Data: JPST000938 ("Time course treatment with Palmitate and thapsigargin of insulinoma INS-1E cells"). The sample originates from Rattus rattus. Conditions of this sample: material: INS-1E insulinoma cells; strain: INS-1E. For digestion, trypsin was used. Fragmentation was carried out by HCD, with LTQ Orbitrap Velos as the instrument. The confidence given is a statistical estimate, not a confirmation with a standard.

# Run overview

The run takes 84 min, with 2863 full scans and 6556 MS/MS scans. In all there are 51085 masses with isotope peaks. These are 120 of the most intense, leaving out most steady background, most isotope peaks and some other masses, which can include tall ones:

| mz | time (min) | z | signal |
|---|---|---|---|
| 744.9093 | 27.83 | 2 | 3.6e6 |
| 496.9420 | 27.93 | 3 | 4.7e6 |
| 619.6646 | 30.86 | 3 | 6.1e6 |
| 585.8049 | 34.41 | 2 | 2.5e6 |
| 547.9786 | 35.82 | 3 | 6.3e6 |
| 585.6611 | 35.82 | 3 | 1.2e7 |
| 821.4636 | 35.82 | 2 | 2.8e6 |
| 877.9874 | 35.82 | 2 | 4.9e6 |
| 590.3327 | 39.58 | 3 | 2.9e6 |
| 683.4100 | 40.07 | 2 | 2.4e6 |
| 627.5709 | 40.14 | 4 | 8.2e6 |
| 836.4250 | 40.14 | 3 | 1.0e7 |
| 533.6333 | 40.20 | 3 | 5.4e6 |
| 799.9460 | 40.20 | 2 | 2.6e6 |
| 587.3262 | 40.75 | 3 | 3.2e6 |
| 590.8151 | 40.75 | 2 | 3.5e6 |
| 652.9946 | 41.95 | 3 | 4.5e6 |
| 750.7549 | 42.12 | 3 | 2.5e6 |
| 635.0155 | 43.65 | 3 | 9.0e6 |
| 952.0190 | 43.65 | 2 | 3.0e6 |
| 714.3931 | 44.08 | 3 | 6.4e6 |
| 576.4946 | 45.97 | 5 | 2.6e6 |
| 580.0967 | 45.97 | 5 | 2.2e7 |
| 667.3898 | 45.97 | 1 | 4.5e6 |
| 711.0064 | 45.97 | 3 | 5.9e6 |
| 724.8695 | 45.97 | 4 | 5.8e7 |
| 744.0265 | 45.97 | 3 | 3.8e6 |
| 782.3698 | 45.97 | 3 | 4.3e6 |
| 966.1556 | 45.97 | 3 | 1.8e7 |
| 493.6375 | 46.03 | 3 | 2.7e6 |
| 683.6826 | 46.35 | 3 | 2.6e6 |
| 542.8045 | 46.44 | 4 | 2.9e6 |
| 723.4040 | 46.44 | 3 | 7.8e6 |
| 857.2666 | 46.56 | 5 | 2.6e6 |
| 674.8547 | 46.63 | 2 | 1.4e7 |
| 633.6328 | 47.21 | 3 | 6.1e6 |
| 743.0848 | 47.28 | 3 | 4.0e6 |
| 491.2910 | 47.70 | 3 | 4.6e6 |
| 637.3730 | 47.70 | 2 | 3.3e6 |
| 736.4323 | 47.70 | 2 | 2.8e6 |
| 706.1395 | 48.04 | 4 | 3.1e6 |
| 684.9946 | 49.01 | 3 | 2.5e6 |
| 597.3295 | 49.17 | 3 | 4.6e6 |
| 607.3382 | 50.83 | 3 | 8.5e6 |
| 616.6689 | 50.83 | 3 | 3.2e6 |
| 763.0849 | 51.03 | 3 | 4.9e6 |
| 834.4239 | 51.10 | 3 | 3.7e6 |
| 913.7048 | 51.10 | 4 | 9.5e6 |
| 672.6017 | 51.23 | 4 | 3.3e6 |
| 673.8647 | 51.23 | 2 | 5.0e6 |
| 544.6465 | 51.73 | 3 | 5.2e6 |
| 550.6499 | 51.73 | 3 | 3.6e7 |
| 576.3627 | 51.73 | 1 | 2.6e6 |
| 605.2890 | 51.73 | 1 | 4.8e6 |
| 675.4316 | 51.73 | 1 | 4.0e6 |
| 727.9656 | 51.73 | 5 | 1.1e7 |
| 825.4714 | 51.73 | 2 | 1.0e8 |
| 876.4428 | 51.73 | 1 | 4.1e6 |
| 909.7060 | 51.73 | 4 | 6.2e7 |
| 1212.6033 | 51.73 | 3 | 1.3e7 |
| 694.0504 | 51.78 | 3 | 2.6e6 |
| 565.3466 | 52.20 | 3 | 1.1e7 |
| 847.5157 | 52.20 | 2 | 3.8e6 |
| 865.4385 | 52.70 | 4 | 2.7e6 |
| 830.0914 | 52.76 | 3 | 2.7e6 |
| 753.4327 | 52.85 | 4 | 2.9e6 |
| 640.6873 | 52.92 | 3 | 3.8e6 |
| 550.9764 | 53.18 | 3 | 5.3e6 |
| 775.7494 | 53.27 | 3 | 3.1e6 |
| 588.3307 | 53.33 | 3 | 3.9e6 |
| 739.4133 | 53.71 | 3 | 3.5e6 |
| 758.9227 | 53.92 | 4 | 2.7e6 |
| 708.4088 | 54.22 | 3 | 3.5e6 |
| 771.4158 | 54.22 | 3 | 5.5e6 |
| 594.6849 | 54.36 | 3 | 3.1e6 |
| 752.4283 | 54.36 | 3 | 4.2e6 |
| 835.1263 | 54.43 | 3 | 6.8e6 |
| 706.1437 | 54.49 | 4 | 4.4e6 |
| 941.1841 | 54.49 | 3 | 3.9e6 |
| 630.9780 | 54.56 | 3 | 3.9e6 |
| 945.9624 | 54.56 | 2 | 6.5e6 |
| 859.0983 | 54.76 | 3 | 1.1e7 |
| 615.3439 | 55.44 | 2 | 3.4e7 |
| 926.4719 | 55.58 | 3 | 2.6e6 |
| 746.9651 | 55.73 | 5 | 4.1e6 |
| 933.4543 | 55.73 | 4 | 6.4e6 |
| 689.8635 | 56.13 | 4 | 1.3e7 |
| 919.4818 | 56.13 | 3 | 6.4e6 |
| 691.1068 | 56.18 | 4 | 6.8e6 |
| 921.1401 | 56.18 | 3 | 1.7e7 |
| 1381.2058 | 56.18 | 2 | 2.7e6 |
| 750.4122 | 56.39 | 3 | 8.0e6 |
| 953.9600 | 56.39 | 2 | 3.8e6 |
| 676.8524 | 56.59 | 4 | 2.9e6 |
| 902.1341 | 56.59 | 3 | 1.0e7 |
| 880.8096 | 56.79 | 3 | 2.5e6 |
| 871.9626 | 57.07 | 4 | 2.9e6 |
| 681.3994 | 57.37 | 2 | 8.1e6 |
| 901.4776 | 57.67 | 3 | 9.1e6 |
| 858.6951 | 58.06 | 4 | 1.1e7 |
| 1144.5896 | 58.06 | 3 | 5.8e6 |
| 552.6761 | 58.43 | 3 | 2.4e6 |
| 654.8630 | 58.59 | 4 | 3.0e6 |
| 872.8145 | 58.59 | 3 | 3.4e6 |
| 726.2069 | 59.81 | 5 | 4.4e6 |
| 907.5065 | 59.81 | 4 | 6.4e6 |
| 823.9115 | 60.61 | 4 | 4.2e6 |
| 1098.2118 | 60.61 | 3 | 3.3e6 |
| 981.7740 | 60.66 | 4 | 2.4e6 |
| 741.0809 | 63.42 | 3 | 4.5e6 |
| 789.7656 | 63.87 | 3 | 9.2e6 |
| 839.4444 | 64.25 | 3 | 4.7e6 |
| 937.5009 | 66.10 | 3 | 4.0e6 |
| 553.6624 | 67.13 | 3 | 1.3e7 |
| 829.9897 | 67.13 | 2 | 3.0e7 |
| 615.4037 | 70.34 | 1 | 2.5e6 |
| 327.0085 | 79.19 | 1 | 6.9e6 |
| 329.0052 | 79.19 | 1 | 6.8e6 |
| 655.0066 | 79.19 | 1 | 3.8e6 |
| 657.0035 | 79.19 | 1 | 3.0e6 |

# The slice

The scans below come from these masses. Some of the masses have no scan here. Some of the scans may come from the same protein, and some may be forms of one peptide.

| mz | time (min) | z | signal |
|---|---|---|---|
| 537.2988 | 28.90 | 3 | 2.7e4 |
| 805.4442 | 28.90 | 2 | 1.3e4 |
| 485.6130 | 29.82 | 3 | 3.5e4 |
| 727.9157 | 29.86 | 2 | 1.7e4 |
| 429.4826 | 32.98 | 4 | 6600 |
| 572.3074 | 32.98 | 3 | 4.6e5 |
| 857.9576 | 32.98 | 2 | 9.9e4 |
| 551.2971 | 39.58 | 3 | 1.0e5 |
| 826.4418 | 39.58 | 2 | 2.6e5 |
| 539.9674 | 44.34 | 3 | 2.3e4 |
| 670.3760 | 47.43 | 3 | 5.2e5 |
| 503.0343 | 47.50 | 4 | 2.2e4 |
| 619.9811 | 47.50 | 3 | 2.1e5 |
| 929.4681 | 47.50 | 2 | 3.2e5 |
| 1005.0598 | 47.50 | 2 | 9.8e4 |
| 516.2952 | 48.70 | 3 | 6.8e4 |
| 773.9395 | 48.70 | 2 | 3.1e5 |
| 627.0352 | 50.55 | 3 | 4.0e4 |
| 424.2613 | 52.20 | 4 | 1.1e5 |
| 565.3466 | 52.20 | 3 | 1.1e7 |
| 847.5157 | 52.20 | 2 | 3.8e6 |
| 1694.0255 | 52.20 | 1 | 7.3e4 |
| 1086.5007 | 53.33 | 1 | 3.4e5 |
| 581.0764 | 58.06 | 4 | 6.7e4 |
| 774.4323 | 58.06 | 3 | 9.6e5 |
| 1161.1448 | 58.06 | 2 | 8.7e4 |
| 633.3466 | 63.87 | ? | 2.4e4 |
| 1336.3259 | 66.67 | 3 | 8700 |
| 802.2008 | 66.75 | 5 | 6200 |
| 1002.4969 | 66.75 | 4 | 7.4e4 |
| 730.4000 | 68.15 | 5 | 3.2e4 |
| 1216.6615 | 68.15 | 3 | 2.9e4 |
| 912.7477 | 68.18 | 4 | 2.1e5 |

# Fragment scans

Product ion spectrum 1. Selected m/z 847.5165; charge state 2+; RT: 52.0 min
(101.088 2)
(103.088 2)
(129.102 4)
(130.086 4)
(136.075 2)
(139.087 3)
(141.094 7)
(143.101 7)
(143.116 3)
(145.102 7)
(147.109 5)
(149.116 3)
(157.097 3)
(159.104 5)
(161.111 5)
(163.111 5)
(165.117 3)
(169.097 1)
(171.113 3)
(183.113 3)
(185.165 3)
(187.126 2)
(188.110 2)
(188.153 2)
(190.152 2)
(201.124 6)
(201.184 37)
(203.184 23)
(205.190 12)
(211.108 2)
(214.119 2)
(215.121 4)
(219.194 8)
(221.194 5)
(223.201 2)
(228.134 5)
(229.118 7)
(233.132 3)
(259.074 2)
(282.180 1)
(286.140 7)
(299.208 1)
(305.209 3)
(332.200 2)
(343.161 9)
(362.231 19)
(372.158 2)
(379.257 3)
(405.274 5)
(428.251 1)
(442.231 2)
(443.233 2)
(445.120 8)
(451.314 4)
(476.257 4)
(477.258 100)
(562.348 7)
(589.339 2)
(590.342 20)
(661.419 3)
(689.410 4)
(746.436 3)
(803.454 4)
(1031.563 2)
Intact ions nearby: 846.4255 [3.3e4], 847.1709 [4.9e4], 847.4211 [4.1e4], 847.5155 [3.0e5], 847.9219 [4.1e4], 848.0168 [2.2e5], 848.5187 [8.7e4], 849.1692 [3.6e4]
Explained peaks: b2 (477.258); b3 (590.342); b1 (362.231); int(GGLD) (343.161); a3 (562.348); int(GLD) (286.140); int(GGL) (228.134); b4 (689.410); b6 (803.454); y1 (451.314); b5 (746.436); intact tag (305.209); a4 (661.419); int(VGG) (214.119); b8 (1031.563)
ID: [iTRAQ8plex]-GDLVGGLDIVK[iTRAQ8plex] (near certain, 99%)

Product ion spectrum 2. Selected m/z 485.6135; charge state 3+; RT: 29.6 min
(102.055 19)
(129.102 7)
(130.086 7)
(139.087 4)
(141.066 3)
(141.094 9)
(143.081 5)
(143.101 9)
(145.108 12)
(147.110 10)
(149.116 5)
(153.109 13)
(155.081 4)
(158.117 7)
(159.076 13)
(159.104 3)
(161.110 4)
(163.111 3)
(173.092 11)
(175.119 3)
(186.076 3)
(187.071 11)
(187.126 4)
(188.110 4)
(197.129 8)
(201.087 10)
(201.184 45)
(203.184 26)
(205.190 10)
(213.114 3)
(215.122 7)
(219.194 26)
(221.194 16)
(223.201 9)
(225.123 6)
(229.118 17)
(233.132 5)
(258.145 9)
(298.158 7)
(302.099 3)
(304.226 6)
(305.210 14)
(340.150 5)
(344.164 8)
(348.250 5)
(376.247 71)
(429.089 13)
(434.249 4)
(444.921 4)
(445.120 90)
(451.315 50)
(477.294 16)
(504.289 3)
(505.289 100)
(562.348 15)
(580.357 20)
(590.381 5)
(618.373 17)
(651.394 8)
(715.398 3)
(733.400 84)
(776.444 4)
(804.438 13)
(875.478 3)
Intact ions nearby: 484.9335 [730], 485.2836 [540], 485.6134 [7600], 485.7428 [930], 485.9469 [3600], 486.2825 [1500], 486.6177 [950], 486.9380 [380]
Explained peaks: b2 (505.289); b4 (733.400); b1 (376.247); y1 (451.315); y2 (580.357); imm. E (102.055); int(LD) (229.118); b3 (618.373); a2 (477.294); y2-H2O (562.348); intact tag (305.210); int(DA-CO) (159.076); b5 (804.438); int(AE-CO) (173.092); int(DA) (187.071); int(AE) (201.087); y3 (651.394); a3 (590.381); a1 (348.250); int(AA) (143.081); a5 (776.444); b6 (875.478)
ID: [iTRAQ8plex]-AELDAAEK[iTRAQ8plex] (near certain, 99%)

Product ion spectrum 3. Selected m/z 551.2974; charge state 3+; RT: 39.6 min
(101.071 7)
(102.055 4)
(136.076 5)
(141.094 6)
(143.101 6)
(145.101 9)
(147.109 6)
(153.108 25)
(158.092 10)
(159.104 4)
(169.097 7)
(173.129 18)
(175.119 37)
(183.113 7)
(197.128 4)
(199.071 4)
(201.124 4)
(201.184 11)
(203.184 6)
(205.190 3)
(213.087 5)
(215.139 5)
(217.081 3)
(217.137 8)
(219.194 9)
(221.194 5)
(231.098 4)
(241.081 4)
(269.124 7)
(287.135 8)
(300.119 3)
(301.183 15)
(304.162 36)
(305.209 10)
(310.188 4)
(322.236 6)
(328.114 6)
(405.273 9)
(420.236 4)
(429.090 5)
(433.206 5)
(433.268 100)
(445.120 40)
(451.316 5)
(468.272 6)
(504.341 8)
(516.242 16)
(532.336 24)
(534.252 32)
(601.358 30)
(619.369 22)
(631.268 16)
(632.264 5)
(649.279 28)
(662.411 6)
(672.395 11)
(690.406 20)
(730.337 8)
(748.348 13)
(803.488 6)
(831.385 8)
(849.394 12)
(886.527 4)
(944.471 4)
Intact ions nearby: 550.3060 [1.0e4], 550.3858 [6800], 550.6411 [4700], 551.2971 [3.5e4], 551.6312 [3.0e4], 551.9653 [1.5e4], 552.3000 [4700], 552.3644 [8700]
Explained peaks: b1 (433.268); y1 (175.119); y2 (304.162); y4 (534.252); b3-H2O (601.358); y5 (649.279); b2 (532.336); b3 (619.369); b4 (690.406); int(TV-CO) (173.129); y5-H2O (631.268); y4-H2O (516.242); y6 (748.348); y7 (849.394); b4-H2O (672.395); intact tag (305.209); y1-NH3 (158.092); a1 (405.273); y7-H2O (831.385); a2 (504.341); y2-NH3 (287.135); y6-H2O (730.337); imm. Q (101.071); int(TV-H2O) (183.113); a4 (662.411); b5 (803.488); y3 (433.206); int(LT) (215.139); y5-H2O isotope (632.264); int(TE-H2O) (213.087); int(TV) (201.124); int(DT-H2O) (199.071); b6-H2O (886.527); int(TE) (231.098); y8-H2O (944.471); imm. E (102.055); int(LT-H2O) (197.128); int(DT) (217.081)
ID: [iTRAQ8plex]-QVSALTVDTEER (near certain, 99%)

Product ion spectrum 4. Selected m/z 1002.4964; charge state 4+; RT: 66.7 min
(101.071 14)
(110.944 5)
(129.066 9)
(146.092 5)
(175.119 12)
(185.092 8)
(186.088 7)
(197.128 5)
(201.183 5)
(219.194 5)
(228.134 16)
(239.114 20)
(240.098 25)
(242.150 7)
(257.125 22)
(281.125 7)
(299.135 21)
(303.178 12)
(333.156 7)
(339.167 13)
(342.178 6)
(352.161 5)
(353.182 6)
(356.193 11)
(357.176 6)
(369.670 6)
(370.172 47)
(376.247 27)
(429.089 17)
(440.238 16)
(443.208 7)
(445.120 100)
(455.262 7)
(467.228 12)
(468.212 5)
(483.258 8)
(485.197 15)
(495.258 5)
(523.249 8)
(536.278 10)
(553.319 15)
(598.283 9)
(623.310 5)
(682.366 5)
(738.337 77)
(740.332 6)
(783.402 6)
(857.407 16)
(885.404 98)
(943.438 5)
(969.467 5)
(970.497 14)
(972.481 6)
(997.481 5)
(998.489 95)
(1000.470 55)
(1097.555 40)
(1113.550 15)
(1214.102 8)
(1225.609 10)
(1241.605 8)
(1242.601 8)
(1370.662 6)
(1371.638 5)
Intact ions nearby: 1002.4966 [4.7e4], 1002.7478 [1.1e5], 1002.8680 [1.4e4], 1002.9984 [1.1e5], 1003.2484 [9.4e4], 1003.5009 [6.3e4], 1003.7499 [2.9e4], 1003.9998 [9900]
Explained peaks: b5 (885.404); b6 (998.489); b4 (738.337); y8 (1000.470); int(PSNA) (370.172); b7 (1097.555); b1 (376.247); int(QQ) (257.125); int(PSN) (299.135); y3 (440.238); int(VQ) (228.134); a5 (857.407); y9 (1113.550); y4 (553.319); imm. Q (101.071); a6 (970.497); y2 (303.178); y1 (175.119); int(VQQ) (356.193); b8 (1225.609); b2 (536.278); int(PS) (185.092); y10 isotope (1242.601); y10 (1241.605); int(PSNAI) (483.258); int(NA) (186.088); int(QL) (242.150); int(ANF) (333.156); int(PSN-H2O) (281.125); int(QLD) (357.176); y17²⁺ (972.481); y6 (783.402); y11 (1370.662); y5 (682.366); b3 (623.310); y7 (943.438)
ID: [iTRAQ8plex]-AC[Carbamidomethyl]SDFLVQQLDPSNAIGIANFAEQIGC[Carbamidomethyl]TELHQR (near certain, 99%)

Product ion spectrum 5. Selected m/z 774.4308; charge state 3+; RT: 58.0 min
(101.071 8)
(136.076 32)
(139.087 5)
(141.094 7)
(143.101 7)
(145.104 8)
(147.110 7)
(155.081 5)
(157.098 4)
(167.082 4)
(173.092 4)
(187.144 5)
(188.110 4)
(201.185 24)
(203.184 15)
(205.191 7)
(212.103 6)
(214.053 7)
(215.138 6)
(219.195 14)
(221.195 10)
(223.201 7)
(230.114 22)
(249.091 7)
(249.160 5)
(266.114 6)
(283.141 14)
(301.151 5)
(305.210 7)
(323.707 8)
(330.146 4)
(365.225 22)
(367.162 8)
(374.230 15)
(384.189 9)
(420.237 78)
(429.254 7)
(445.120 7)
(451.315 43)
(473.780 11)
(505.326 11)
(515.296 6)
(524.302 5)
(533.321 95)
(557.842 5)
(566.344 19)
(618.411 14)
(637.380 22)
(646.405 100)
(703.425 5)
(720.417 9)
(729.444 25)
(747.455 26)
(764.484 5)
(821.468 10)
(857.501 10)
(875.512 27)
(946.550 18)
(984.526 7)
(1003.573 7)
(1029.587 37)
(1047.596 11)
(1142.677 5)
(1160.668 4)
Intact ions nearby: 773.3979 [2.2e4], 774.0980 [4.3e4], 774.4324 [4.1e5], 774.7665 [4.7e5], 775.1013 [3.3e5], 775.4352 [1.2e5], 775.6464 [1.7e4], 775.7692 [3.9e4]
Explained peaks: b3 (646.405); b2 (533.321); b1 (420.237); y1 (451.315); b7-H2O (1029.587); imm. Y (136.076); b5 (875.512); b4 (747.455); b4-H2O (729.444); int(TQ) (230.114); y3 (637.380); y2 (566.344); b6 (946.550); int(TQA-H2O) (283.141); a3 (618.411); a2 (505.326); b7 (1047.596); b5-H2O (857.501); y5-CH4SO (821.468); y4-CH4SO (720.417); imm. Q (101.071); intact tag (305.210); int(TM[Oxidation]) (249.091); y6-CH4SO (984.526); int(TQ-H2O) (212.103); int(IT) (215.138); int(AT-H2O) (155.081); int(IT-CO) (187.144); b8-H2O (1142.677); int(TQA) (301.151); int(AT) (173.092); b8 (1160.668)
ID: [iTRAQ8plex]-DLITQATLLYTM[Oxidation]ADK[iTRAQ8plex] (near certain, 99%)

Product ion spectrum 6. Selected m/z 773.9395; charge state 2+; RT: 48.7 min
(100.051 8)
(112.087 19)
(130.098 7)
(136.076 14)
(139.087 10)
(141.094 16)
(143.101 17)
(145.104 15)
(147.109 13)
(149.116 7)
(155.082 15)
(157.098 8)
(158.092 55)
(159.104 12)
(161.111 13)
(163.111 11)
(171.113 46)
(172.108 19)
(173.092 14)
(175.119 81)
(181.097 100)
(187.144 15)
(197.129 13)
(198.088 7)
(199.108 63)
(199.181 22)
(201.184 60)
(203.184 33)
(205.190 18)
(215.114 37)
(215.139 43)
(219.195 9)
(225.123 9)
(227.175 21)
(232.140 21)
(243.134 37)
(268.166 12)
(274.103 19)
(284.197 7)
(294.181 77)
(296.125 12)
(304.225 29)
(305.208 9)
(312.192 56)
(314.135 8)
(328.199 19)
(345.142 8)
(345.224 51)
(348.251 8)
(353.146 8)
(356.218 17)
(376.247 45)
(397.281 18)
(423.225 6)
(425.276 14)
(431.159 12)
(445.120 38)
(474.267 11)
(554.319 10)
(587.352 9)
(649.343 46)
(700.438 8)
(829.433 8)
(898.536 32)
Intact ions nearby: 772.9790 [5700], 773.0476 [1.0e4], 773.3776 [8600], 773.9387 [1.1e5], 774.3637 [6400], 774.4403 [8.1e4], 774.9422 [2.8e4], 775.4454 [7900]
Explained peaks: y1 (175.119); int(PTL-H2O) (294.181); int(PTL) (312.192); y1-NH3 (158.092); y3 (345.224); b4 (649.343); b1 (376.247); y2-NH3 (215.114); y8 (898.536); y2 (232.140); int(TGD) (274.103); imm. R-NH3 (112.087); y3-NH3 (328.199); int(LLE) (356.218); int(PTLL) (425.276); int(DPT-H2O) (296.125); y4 (474.267); int(PTLLE) (554.319); y5 (587.352); intact tag (305.208); b6-H2O (829.433); y6 (700.438); a1 (348.251); int(DPT) (314.135)
ID: [iTRAQ8plex]-ATGDPTLLELGR (near certain, 99%)

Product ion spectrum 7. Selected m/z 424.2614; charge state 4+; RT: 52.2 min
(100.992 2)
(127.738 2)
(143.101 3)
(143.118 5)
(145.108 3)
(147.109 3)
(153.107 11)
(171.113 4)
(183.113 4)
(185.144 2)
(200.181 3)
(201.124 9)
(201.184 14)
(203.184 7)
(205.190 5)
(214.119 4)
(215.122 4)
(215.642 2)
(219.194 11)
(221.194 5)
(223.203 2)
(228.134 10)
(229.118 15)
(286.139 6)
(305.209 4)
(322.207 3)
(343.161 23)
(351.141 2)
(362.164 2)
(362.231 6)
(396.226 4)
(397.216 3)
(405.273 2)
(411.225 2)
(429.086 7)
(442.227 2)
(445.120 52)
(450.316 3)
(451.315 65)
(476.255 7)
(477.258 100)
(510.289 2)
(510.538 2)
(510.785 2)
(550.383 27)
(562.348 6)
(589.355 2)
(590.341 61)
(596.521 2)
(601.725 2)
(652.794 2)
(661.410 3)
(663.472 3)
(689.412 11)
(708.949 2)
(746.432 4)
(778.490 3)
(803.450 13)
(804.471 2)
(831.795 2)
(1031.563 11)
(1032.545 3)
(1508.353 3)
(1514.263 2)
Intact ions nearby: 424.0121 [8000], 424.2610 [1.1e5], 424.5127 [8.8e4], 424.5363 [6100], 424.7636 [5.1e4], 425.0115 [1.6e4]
The same neutral mass as scan 1, at another charge and at about the same time. The peaks in common include that scan's b1, b2, b3, b4, b5, b6, b8 and y1.
Explained peaks: b2 (477.258); y1 (451.315); b3 (590.341); y2 (550.383); int(GGLD) (343.161); int(DL) (229.118); b6 (803.450); b4 (689.412); b8 (1031.563); int(GGL) (228.134); int(DL-CO) (201.124); int(GLD) (286.139); b1 (362.231); a3 (562.348); int(GL-CO) (143.118); intact tag (305.209); int(GL) (171.113); int(VGG) (214.119); b5 (746.432); y3 (663.472); y4 (778.490); a4 (661.410)
ID: [iTRAQ8plex]-GDLVGGLDIVK[iTRAQ8plex] (near certain, 99%)

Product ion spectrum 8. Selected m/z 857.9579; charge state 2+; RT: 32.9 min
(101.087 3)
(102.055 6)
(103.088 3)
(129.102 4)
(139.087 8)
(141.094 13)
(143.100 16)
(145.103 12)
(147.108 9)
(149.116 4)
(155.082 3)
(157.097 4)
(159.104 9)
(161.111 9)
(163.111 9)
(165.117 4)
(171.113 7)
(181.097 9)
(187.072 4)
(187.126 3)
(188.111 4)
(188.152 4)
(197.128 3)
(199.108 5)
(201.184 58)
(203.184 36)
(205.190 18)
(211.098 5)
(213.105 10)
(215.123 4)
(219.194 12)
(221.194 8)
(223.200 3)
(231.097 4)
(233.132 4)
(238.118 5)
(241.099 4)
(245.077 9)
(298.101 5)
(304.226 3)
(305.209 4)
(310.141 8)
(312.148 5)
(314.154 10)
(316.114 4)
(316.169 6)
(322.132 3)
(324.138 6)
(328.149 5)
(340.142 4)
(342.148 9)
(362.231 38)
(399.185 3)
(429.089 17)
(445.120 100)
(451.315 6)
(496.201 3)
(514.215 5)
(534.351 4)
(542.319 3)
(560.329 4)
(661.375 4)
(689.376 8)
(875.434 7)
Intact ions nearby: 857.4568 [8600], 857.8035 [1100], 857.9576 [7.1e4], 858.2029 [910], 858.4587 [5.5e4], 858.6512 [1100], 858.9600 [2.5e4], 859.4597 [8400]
Explained peaks: b1 (362.231); b4 (689.376); b6 (875.434); y1 (451.315); imm. E (102.055); y2-CH4SO (534.351); intact tag (305.209); a4 (661.375); b3 (560.329); b3-H2O (542.319)
ID: [iTRAQ8plex]-GPTEADELM[Oxidation]K[iTRAQ8plex] (very likely, 90%)

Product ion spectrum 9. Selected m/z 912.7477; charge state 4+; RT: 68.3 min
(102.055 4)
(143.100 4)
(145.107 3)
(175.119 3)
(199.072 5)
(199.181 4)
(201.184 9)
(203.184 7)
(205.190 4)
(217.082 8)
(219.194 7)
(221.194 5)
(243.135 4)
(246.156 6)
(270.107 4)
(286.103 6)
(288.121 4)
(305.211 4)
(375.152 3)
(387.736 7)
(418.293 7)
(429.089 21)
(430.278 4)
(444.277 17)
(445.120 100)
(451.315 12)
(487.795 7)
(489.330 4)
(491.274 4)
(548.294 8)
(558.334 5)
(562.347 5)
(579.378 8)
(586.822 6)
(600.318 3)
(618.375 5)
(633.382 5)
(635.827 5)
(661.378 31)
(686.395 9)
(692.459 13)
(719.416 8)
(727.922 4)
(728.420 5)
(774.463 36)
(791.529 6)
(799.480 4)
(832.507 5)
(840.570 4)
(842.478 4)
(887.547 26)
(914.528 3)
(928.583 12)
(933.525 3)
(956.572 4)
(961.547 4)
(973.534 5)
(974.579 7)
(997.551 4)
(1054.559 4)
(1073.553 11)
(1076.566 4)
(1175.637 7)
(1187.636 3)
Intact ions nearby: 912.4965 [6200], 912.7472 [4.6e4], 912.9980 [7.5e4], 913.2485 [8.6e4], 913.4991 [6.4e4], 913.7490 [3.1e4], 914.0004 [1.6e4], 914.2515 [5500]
Explained peaks: b5 (774.463); b4 (661.378); b6 (887.547); y3 (692.459); y1 (451.315); y5 (928.583); y10-NH3²⁺ (719.416); b3 (548.294); y2 (579.378); b7 (974.579); y4 (791.529); y2-NH3 (562.347); a4 (633.382); y10²⁺ isotope (728.420); intact tag (305.211); b2 (491.274); int(SEA) (288.121); int(SEA-H2O) (270.107); imm. E (102.055); b7-H2O (956.572); y10²⁺ (727.922); int(SSEA) (375.152)
ID: [iTRAQ8plex]-GEGILISSEASELLDFIDNQGQVHVIQK[iTRAQ8plex] (very likely, 90%)

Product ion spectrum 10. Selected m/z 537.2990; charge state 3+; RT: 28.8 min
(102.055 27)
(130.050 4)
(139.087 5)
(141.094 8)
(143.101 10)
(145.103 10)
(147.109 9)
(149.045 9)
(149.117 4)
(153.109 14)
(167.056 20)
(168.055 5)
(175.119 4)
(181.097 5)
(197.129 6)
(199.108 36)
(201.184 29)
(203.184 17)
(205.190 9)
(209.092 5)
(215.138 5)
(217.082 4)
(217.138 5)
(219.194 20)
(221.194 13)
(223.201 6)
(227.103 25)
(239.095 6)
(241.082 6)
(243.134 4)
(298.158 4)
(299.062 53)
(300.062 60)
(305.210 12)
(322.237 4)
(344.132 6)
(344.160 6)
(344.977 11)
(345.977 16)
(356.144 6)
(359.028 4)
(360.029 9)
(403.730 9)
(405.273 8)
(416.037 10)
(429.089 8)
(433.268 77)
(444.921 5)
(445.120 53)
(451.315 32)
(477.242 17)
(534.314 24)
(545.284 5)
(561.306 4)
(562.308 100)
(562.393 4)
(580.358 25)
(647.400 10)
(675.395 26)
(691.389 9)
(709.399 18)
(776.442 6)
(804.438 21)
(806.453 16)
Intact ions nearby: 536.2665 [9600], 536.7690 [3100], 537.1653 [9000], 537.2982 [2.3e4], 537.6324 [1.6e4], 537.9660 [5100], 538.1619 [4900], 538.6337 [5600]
Explained peaks: b2 (562.308); b1 (433.268); y1 (451.315); imm. E (102.055); b3 (675.395); y2 (580.358); a2 (534.314); b4 (804.438); y3 (709.399); y4 (806.453); intact tag (305.210); a3 (647.400); y4²⁺ (403.730); y3-H2O (691.389); a1 (405.273); int(EPE) (356.144); a4 (776.442); b2-NH3 (545.284)
ID: [iTRAQ8plex]-QELEPEEK[iTRAQ8plex] (near certain, 99%)

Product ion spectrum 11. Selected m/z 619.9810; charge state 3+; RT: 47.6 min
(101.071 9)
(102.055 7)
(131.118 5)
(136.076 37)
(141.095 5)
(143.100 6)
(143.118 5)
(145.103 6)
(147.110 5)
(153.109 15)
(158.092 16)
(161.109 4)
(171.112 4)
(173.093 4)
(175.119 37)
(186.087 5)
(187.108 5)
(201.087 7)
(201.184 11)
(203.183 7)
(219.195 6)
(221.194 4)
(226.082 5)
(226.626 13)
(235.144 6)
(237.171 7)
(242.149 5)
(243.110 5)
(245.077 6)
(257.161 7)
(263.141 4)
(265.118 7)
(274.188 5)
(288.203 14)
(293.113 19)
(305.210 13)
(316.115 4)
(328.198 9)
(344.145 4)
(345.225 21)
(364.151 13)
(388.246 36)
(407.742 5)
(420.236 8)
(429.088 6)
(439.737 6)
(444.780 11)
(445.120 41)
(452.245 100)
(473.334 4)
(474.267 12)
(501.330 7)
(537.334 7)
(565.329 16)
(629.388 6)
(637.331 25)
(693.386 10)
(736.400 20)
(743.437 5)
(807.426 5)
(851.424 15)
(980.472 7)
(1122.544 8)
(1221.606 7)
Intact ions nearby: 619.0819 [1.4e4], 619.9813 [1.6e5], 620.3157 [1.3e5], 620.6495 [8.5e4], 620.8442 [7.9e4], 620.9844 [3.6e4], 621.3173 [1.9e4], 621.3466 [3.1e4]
Explained peaks: b1 (452.245); imm. Y (136.076); y1 (175.119); y5 (637.331); y3 (345.225); y6 (736.400); int(YE) (293.113); b2 (565.329); y1-NH3 (158.092); y7 (851.424); int(YEA) (364.151); intact tag (305.210); y4 (474.267); b3 (693.386); y3-NH3 (328.198); imm. Q (101.071); b7 (1122.544); int(AE) (201.087); int(YE-CO) (265.118); b2-CH4SO (501.330); b8 (1221.606); y8 (980.472); imm. E (102.055); y2-NH3 (257.161); a2 (537.334); int(ED) (245.077); int(VY-CO) (235.144); b3-CH4SO (629.388); int(NA) (186.087); b4-CH4SO (743.437); int(AV-CO) (143.118); int(IQ) (242.149); int(QN) (243.110); y2 (274.188); b4 (807.426); int(AV) (171.112); int(EDV) (344.145); int(AE-CO) (173.093); int(AED) (316.115); int(VY) (263.141)
ID: [iTRAQ8plex]-M[Oxidation]IQNAEDVYEAVR (near certain, 99%)

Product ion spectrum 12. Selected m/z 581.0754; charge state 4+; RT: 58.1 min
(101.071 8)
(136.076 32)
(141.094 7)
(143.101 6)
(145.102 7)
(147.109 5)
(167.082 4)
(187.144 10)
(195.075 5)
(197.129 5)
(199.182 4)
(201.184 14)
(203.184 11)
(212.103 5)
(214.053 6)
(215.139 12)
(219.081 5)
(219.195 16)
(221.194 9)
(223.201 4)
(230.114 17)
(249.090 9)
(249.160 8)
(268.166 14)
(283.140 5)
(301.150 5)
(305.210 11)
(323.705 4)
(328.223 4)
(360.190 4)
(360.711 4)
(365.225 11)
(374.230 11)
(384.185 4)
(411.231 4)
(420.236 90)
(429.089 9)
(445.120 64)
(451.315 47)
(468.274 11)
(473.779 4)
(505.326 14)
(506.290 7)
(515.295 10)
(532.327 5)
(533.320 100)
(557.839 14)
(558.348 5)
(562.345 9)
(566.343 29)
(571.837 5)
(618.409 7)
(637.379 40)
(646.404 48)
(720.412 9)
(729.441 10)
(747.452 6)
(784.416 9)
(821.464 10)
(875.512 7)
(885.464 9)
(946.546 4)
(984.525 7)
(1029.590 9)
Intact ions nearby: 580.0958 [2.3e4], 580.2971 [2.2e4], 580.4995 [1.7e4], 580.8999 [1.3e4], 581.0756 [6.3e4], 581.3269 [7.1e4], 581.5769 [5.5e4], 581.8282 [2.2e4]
Same neutral mass as scan 5, at another charge and at about the same time. Shared peaks include that scan's b2, b3, b4, b5, b6, y1, y2 and y3.
Explained peaks: b2 (533.320); b1 (420.236); b3 (646.404); y1 (451.315); y3 (637.379); imm. Y (136.076); y2 (566.343); int(TQ) (230.114); a2 (505.326); int(IT) (215.139); intact tag (305.210); y5-CH4SO (821.464); b4-H2O (729.441); int(IT-CO) (187.144); int(TM[Oxidation]) (249.090); y4-CH4SO (720.412); b7-H2O (1029.590); y5 (885.464); y4 (784.416); imm. Q (101.071); b5 (875.512); y6-CH4SO (984.525); a3 (618.409); b4 (747.452); int(TQA-H2O) (283.140); int(M[Oxidation]A) (219.081); int(IT-H2O) (197.129); int(TQA) (301.150); int(TQ-H2O) (212.103); int(LIT) (328.223); b6 (946.546)
ID: [iTRAQ8plex]-DLITQATLLYTM[Oxidation]ADK[iTRAQ8plex] (near certain, 99%)

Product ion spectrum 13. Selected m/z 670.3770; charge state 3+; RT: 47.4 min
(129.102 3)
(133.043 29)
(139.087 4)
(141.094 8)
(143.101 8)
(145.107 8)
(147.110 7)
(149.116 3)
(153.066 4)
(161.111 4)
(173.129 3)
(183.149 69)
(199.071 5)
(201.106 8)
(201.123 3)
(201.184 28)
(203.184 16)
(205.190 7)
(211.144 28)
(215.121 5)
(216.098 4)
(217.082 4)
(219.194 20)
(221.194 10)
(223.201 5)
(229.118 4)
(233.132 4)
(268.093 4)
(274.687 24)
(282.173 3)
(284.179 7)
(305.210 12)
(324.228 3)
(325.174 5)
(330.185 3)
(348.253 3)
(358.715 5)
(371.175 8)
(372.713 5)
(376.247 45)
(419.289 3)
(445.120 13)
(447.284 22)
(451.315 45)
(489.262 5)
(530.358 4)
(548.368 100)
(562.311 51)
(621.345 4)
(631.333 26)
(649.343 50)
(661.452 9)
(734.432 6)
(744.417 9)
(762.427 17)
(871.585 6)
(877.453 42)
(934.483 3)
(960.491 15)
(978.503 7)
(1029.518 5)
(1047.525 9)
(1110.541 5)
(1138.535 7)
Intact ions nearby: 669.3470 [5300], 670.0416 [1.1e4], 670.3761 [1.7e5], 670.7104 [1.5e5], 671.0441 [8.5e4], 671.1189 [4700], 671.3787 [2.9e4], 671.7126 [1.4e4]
Explained peaks: y2 (548.368); int(PI-CO) (183.149); b3 (562.311); b4 (649.343); y1 (451.315); b1 (376.247); b6 (877.453); imm. C(cam) (133.043); int(PI) (211.144); b4-H2O (631.333); y2²⁺ (274.687); b2 (447.284); b5 (762.427); b7-H2O (960.491); intact tag (305.210); y3 (661.452); b5-H2O (744.417); int(C[Carbamidomethyl]PI) (371.175); b8 (1138.535); b7 (978.503); y5 (871.585); a5 (734.432); int(DT-H2O) (199.071); a8 (1110.541); int(LD) (229.118); int(DT) (217.082); a4 (621.345); y2-H2O (530.358); a1 (348.253); a2 (419.289); int(PIL) (324.228); int(SL-CO) (173.129); int(SL) (201.123)
ID: [iTRAQ8plex]-AADSLDTC[Carbamidomethyl]PILPK[iTRAQ8plex] (near certain, 99%)

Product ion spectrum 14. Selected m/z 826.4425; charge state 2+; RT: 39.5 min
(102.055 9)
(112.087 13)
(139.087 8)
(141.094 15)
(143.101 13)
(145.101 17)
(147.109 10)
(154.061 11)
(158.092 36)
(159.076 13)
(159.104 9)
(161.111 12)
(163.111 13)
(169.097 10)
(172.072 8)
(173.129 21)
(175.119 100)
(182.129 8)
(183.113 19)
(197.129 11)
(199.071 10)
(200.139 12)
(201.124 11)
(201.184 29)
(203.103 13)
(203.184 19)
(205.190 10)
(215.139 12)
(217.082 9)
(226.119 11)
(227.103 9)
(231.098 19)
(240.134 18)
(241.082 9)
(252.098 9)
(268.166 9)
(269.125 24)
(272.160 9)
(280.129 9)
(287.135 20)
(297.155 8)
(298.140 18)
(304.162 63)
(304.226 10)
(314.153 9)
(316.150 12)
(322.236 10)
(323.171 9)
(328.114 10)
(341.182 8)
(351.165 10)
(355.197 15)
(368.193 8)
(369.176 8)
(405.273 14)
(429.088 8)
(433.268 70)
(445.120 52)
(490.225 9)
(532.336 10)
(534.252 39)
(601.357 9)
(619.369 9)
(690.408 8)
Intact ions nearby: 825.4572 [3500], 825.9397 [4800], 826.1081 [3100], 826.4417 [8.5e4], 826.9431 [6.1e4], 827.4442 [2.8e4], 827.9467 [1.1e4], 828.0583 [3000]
The same neutral mass as scan 3, in a different charge state and at about the same time. Shared peaks include scan 3's b1, b2, b3, b4, y1, y2 and y4.
Explained peaks: y1 (175.119); b1 (433.268); y2 (304.162); y4 (534.252); y1-NH3 (158.092); y2-NH3 (287.135); int(TVD-H2O) (298.140); a1 (405.273); imm. R-NH3 (112.087); int(TVD) (316.150); b2 (532.336); b3-H2O (601.357); int(SAL) (272.160); b3 (619.369); imm. E (102.055); b4 (690.408)
ID: [iTRAQ8plex]-QVSALTVDTEER (near certain, 99%)

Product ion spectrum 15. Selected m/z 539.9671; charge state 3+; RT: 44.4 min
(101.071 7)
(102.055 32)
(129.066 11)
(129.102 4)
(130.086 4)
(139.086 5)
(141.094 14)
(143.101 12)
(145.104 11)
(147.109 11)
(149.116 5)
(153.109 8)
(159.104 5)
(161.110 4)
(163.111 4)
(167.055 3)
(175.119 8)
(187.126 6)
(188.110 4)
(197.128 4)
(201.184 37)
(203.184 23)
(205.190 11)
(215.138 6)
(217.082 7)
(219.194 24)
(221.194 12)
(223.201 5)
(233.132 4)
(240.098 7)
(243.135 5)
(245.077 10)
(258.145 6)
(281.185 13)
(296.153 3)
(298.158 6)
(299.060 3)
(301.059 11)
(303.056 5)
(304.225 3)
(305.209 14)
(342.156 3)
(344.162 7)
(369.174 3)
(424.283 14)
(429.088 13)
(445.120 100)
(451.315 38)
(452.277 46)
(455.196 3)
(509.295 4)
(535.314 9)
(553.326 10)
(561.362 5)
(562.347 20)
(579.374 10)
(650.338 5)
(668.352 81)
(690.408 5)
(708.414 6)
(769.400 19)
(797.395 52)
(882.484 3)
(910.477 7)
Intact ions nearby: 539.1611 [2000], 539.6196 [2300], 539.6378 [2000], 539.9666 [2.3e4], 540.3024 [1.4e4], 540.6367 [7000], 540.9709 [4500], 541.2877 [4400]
Explained peaks: b3 (668.352); b4 (797.395); b1 (452.277); y1 (451.315); imm. E (102.055); y2-NH3 (562.347); a4 (769.400); a1 (424.283); intact tag (305.209); y2 (579.374); b2 (553.326); b2-H2O (535.314); imm. Q (101.071); b5 (910.477); y3 (708.414); y2-H2O (561.362); b3-H2O (650.338); y3-H2O (690.408); a5 (882.484)
ID: [iTRAQ8plex]-FTDELEQK[iTRAQ8plex] (near certain, 99%)

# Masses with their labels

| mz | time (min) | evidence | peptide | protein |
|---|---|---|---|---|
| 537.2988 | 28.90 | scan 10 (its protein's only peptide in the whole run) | [iTRAQ8plex]-QELEPEEK[iTRAQ8plex] | Akap9 (rests on one peptide) |
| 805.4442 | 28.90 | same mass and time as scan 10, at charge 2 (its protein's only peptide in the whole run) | [iTRAQ8plex]-QELEPEEK[iTRAQ8plex] | Akap9 (rests on one peptide) |
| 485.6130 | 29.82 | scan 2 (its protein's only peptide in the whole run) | [iTRAQ8plex]-AELDAAEK[iTRAQ8plex] | Asph (rests on one peptide) |
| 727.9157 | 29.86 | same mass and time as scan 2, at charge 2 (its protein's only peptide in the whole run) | [iTRAQ8plex]-AELDAAEK[iTRAQ8plex] | Asph (rests on one peptide) |
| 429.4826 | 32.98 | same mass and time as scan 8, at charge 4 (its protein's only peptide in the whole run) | [iTRAQ8plex]-GPTEADELM[Oxidation]K[iTRAQ8plex] | G6pdx (rests on one peptide) |
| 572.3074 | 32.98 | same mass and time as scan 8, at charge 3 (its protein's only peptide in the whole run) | [iTRAQ8plex]-GPTEADELM[Oxidation]K[iTRAQ8plex] | G6pdx (rests on one peptide) |
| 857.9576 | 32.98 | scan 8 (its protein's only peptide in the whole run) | [iTRAQ8plex]-GPTEADELM[Oxidation]K[iTRAQ8plex] | G6pdx (rests on one peptide) |
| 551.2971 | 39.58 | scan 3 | [iTRAQ8plex]-QVSALTVDTEER | Eif4g3 |
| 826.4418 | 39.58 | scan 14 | [iTRAQ8plex]-QVSALTVDTEER | Eif4g3 |
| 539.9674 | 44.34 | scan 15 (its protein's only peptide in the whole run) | [iTRAQ8plex]-FTDELEQK[iTRAQ8plex] | Trnau1ap (rests on one peptide) |
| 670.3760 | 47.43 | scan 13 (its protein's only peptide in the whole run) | [iTRAQ8plex]-AADSLDTC[Carbamidomethyl]PILPK[iTRAQ8plex] | Zfp512b (rests on one peptide) |
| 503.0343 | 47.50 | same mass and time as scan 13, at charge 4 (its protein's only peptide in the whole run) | [iTRAQ8plex]-AADSLDTC[Carbamidomethyl]PILPK[iTRAQ8plex] | Zfp512b (rests on one peptide) |
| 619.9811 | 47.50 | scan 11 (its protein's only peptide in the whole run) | [iTRAQ8plex]-M[Oxidation]IQNAEDVYEAVR | Htra2 (rests on one peptide) |
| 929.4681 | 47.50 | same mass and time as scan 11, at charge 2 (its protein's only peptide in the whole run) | [iTRAQ8plex]-M[Oxidation]IQNAEDVYEAVR | Htra2 (rests on one peptide) |
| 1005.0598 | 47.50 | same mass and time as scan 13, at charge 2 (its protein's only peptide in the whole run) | [iTRAQ8plex]-AADSLDTC[Carbamidomethyl]PILPK[iTRAQ8plex] | Zfp512b (rests on one peptide) |
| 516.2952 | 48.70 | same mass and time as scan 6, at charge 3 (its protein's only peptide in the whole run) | [iTRAQ8plex]-ATGDPTLLELGR | Edem2 (rests on one peptide) |
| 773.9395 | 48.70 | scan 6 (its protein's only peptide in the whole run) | [iTRAQ8plex]-ATGDPTLLELGR | Edem2 (rests on one peptide) |
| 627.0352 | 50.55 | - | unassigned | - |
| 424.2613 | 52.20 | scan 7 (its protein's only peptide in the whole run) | [iTRAQ8plex]-GDLVGGLDIVK[iTRAQ8plex] | Glrx3 (rests on one peptide) |
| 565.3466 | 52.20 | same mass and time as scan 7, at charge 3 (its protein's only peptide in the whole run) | [iTRAQ8plex]-GDLVGGLDIVK[iTRAQ8plex] | Glrx3 (rests on one peptide) |
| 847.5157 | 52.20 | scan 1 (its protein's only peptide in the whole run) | [iTRAQ8plex]-GDLVGGLDIVK[iTRAQ8plex] | Glrx3 (rests on one peptide) |
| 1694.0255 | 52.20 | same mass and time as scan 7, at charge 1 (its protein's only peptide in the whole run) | [iTRAQ8plex]-GDLVGGLDIVK[iTRAQ8plex] | Glrx3 (rests on one peptide) |
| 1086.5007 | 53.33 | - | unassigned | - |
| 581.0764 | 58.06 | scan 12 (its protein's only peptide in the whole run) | [iTRAQ8plex]-DLITQATLLYTM[Oxidation]ADK[iTRAQ8plex] | Ctr9 (rests on one peptide) |
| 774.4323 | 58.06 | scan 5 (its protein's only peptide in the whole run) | [iTRAQ8plex]-DLITQATLLYTM[Oxidation]ADK[iTRAQ8plex] | Ctr9 (rests on one peptide) |
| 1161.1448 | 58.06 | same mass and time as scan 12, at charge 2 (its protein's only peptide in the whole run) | [iTRAQ8plex]-DLITQATLLYTM[Oxidation]ADK[iTRAQ8plex] | Ctr9 (rests on one peptide) |
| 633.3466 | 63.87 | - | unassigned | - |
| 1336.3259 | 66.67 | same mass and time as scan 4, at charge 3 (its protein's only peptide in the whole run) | [iTRAQ8plex]-AC[Carbamidomethyl]SDFLVQQLDPSNAIGIANFAEQIGC[Carbamidomethyl]TELHQR | Keap1 (rests on one peptide) |
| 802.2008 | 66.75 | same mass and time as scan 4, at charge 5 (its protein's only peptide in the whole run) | [iTRAQ8plex]-AC[Carbamidomethyl]SDFLVQQLDPSNAIGIANFAEQIGC[Carbamidomethyl]TELHQR | Keap1 (rests on one peptide) |
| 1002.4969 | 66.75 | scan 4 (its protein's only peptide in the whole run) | [iTRAQ8plex]-AC[Carbamidomethyl]SDFLVQQLDPSNAIGIANFAEQIGC[Carbamidomethyl]TELHQR | Keap1 (rests on one peptide) |
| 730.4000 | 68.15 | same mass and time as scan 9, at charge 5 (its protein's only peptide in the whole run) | [iTRAQ8plex]-GEGILISSEASELLDFIDNQGQVHVIQK[iTRAQ8plex] | Ttl (rests on one peptide) |
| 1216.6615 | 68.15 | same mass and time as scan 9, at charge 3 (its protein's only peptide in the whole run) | [iTRAQ8plex]-GEGILISSEASELLDFIDNQGQVHVIQK[iTRAQ8plex] | Ttl (rests on one peptide) |
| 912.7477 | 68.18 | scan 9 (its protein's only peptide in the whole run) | [iTRAQ8plex]-GEGILISSEASELLDFIDNQGQVHVIQK[iTRAQ8plex] | Ttl (rests on one peptide) |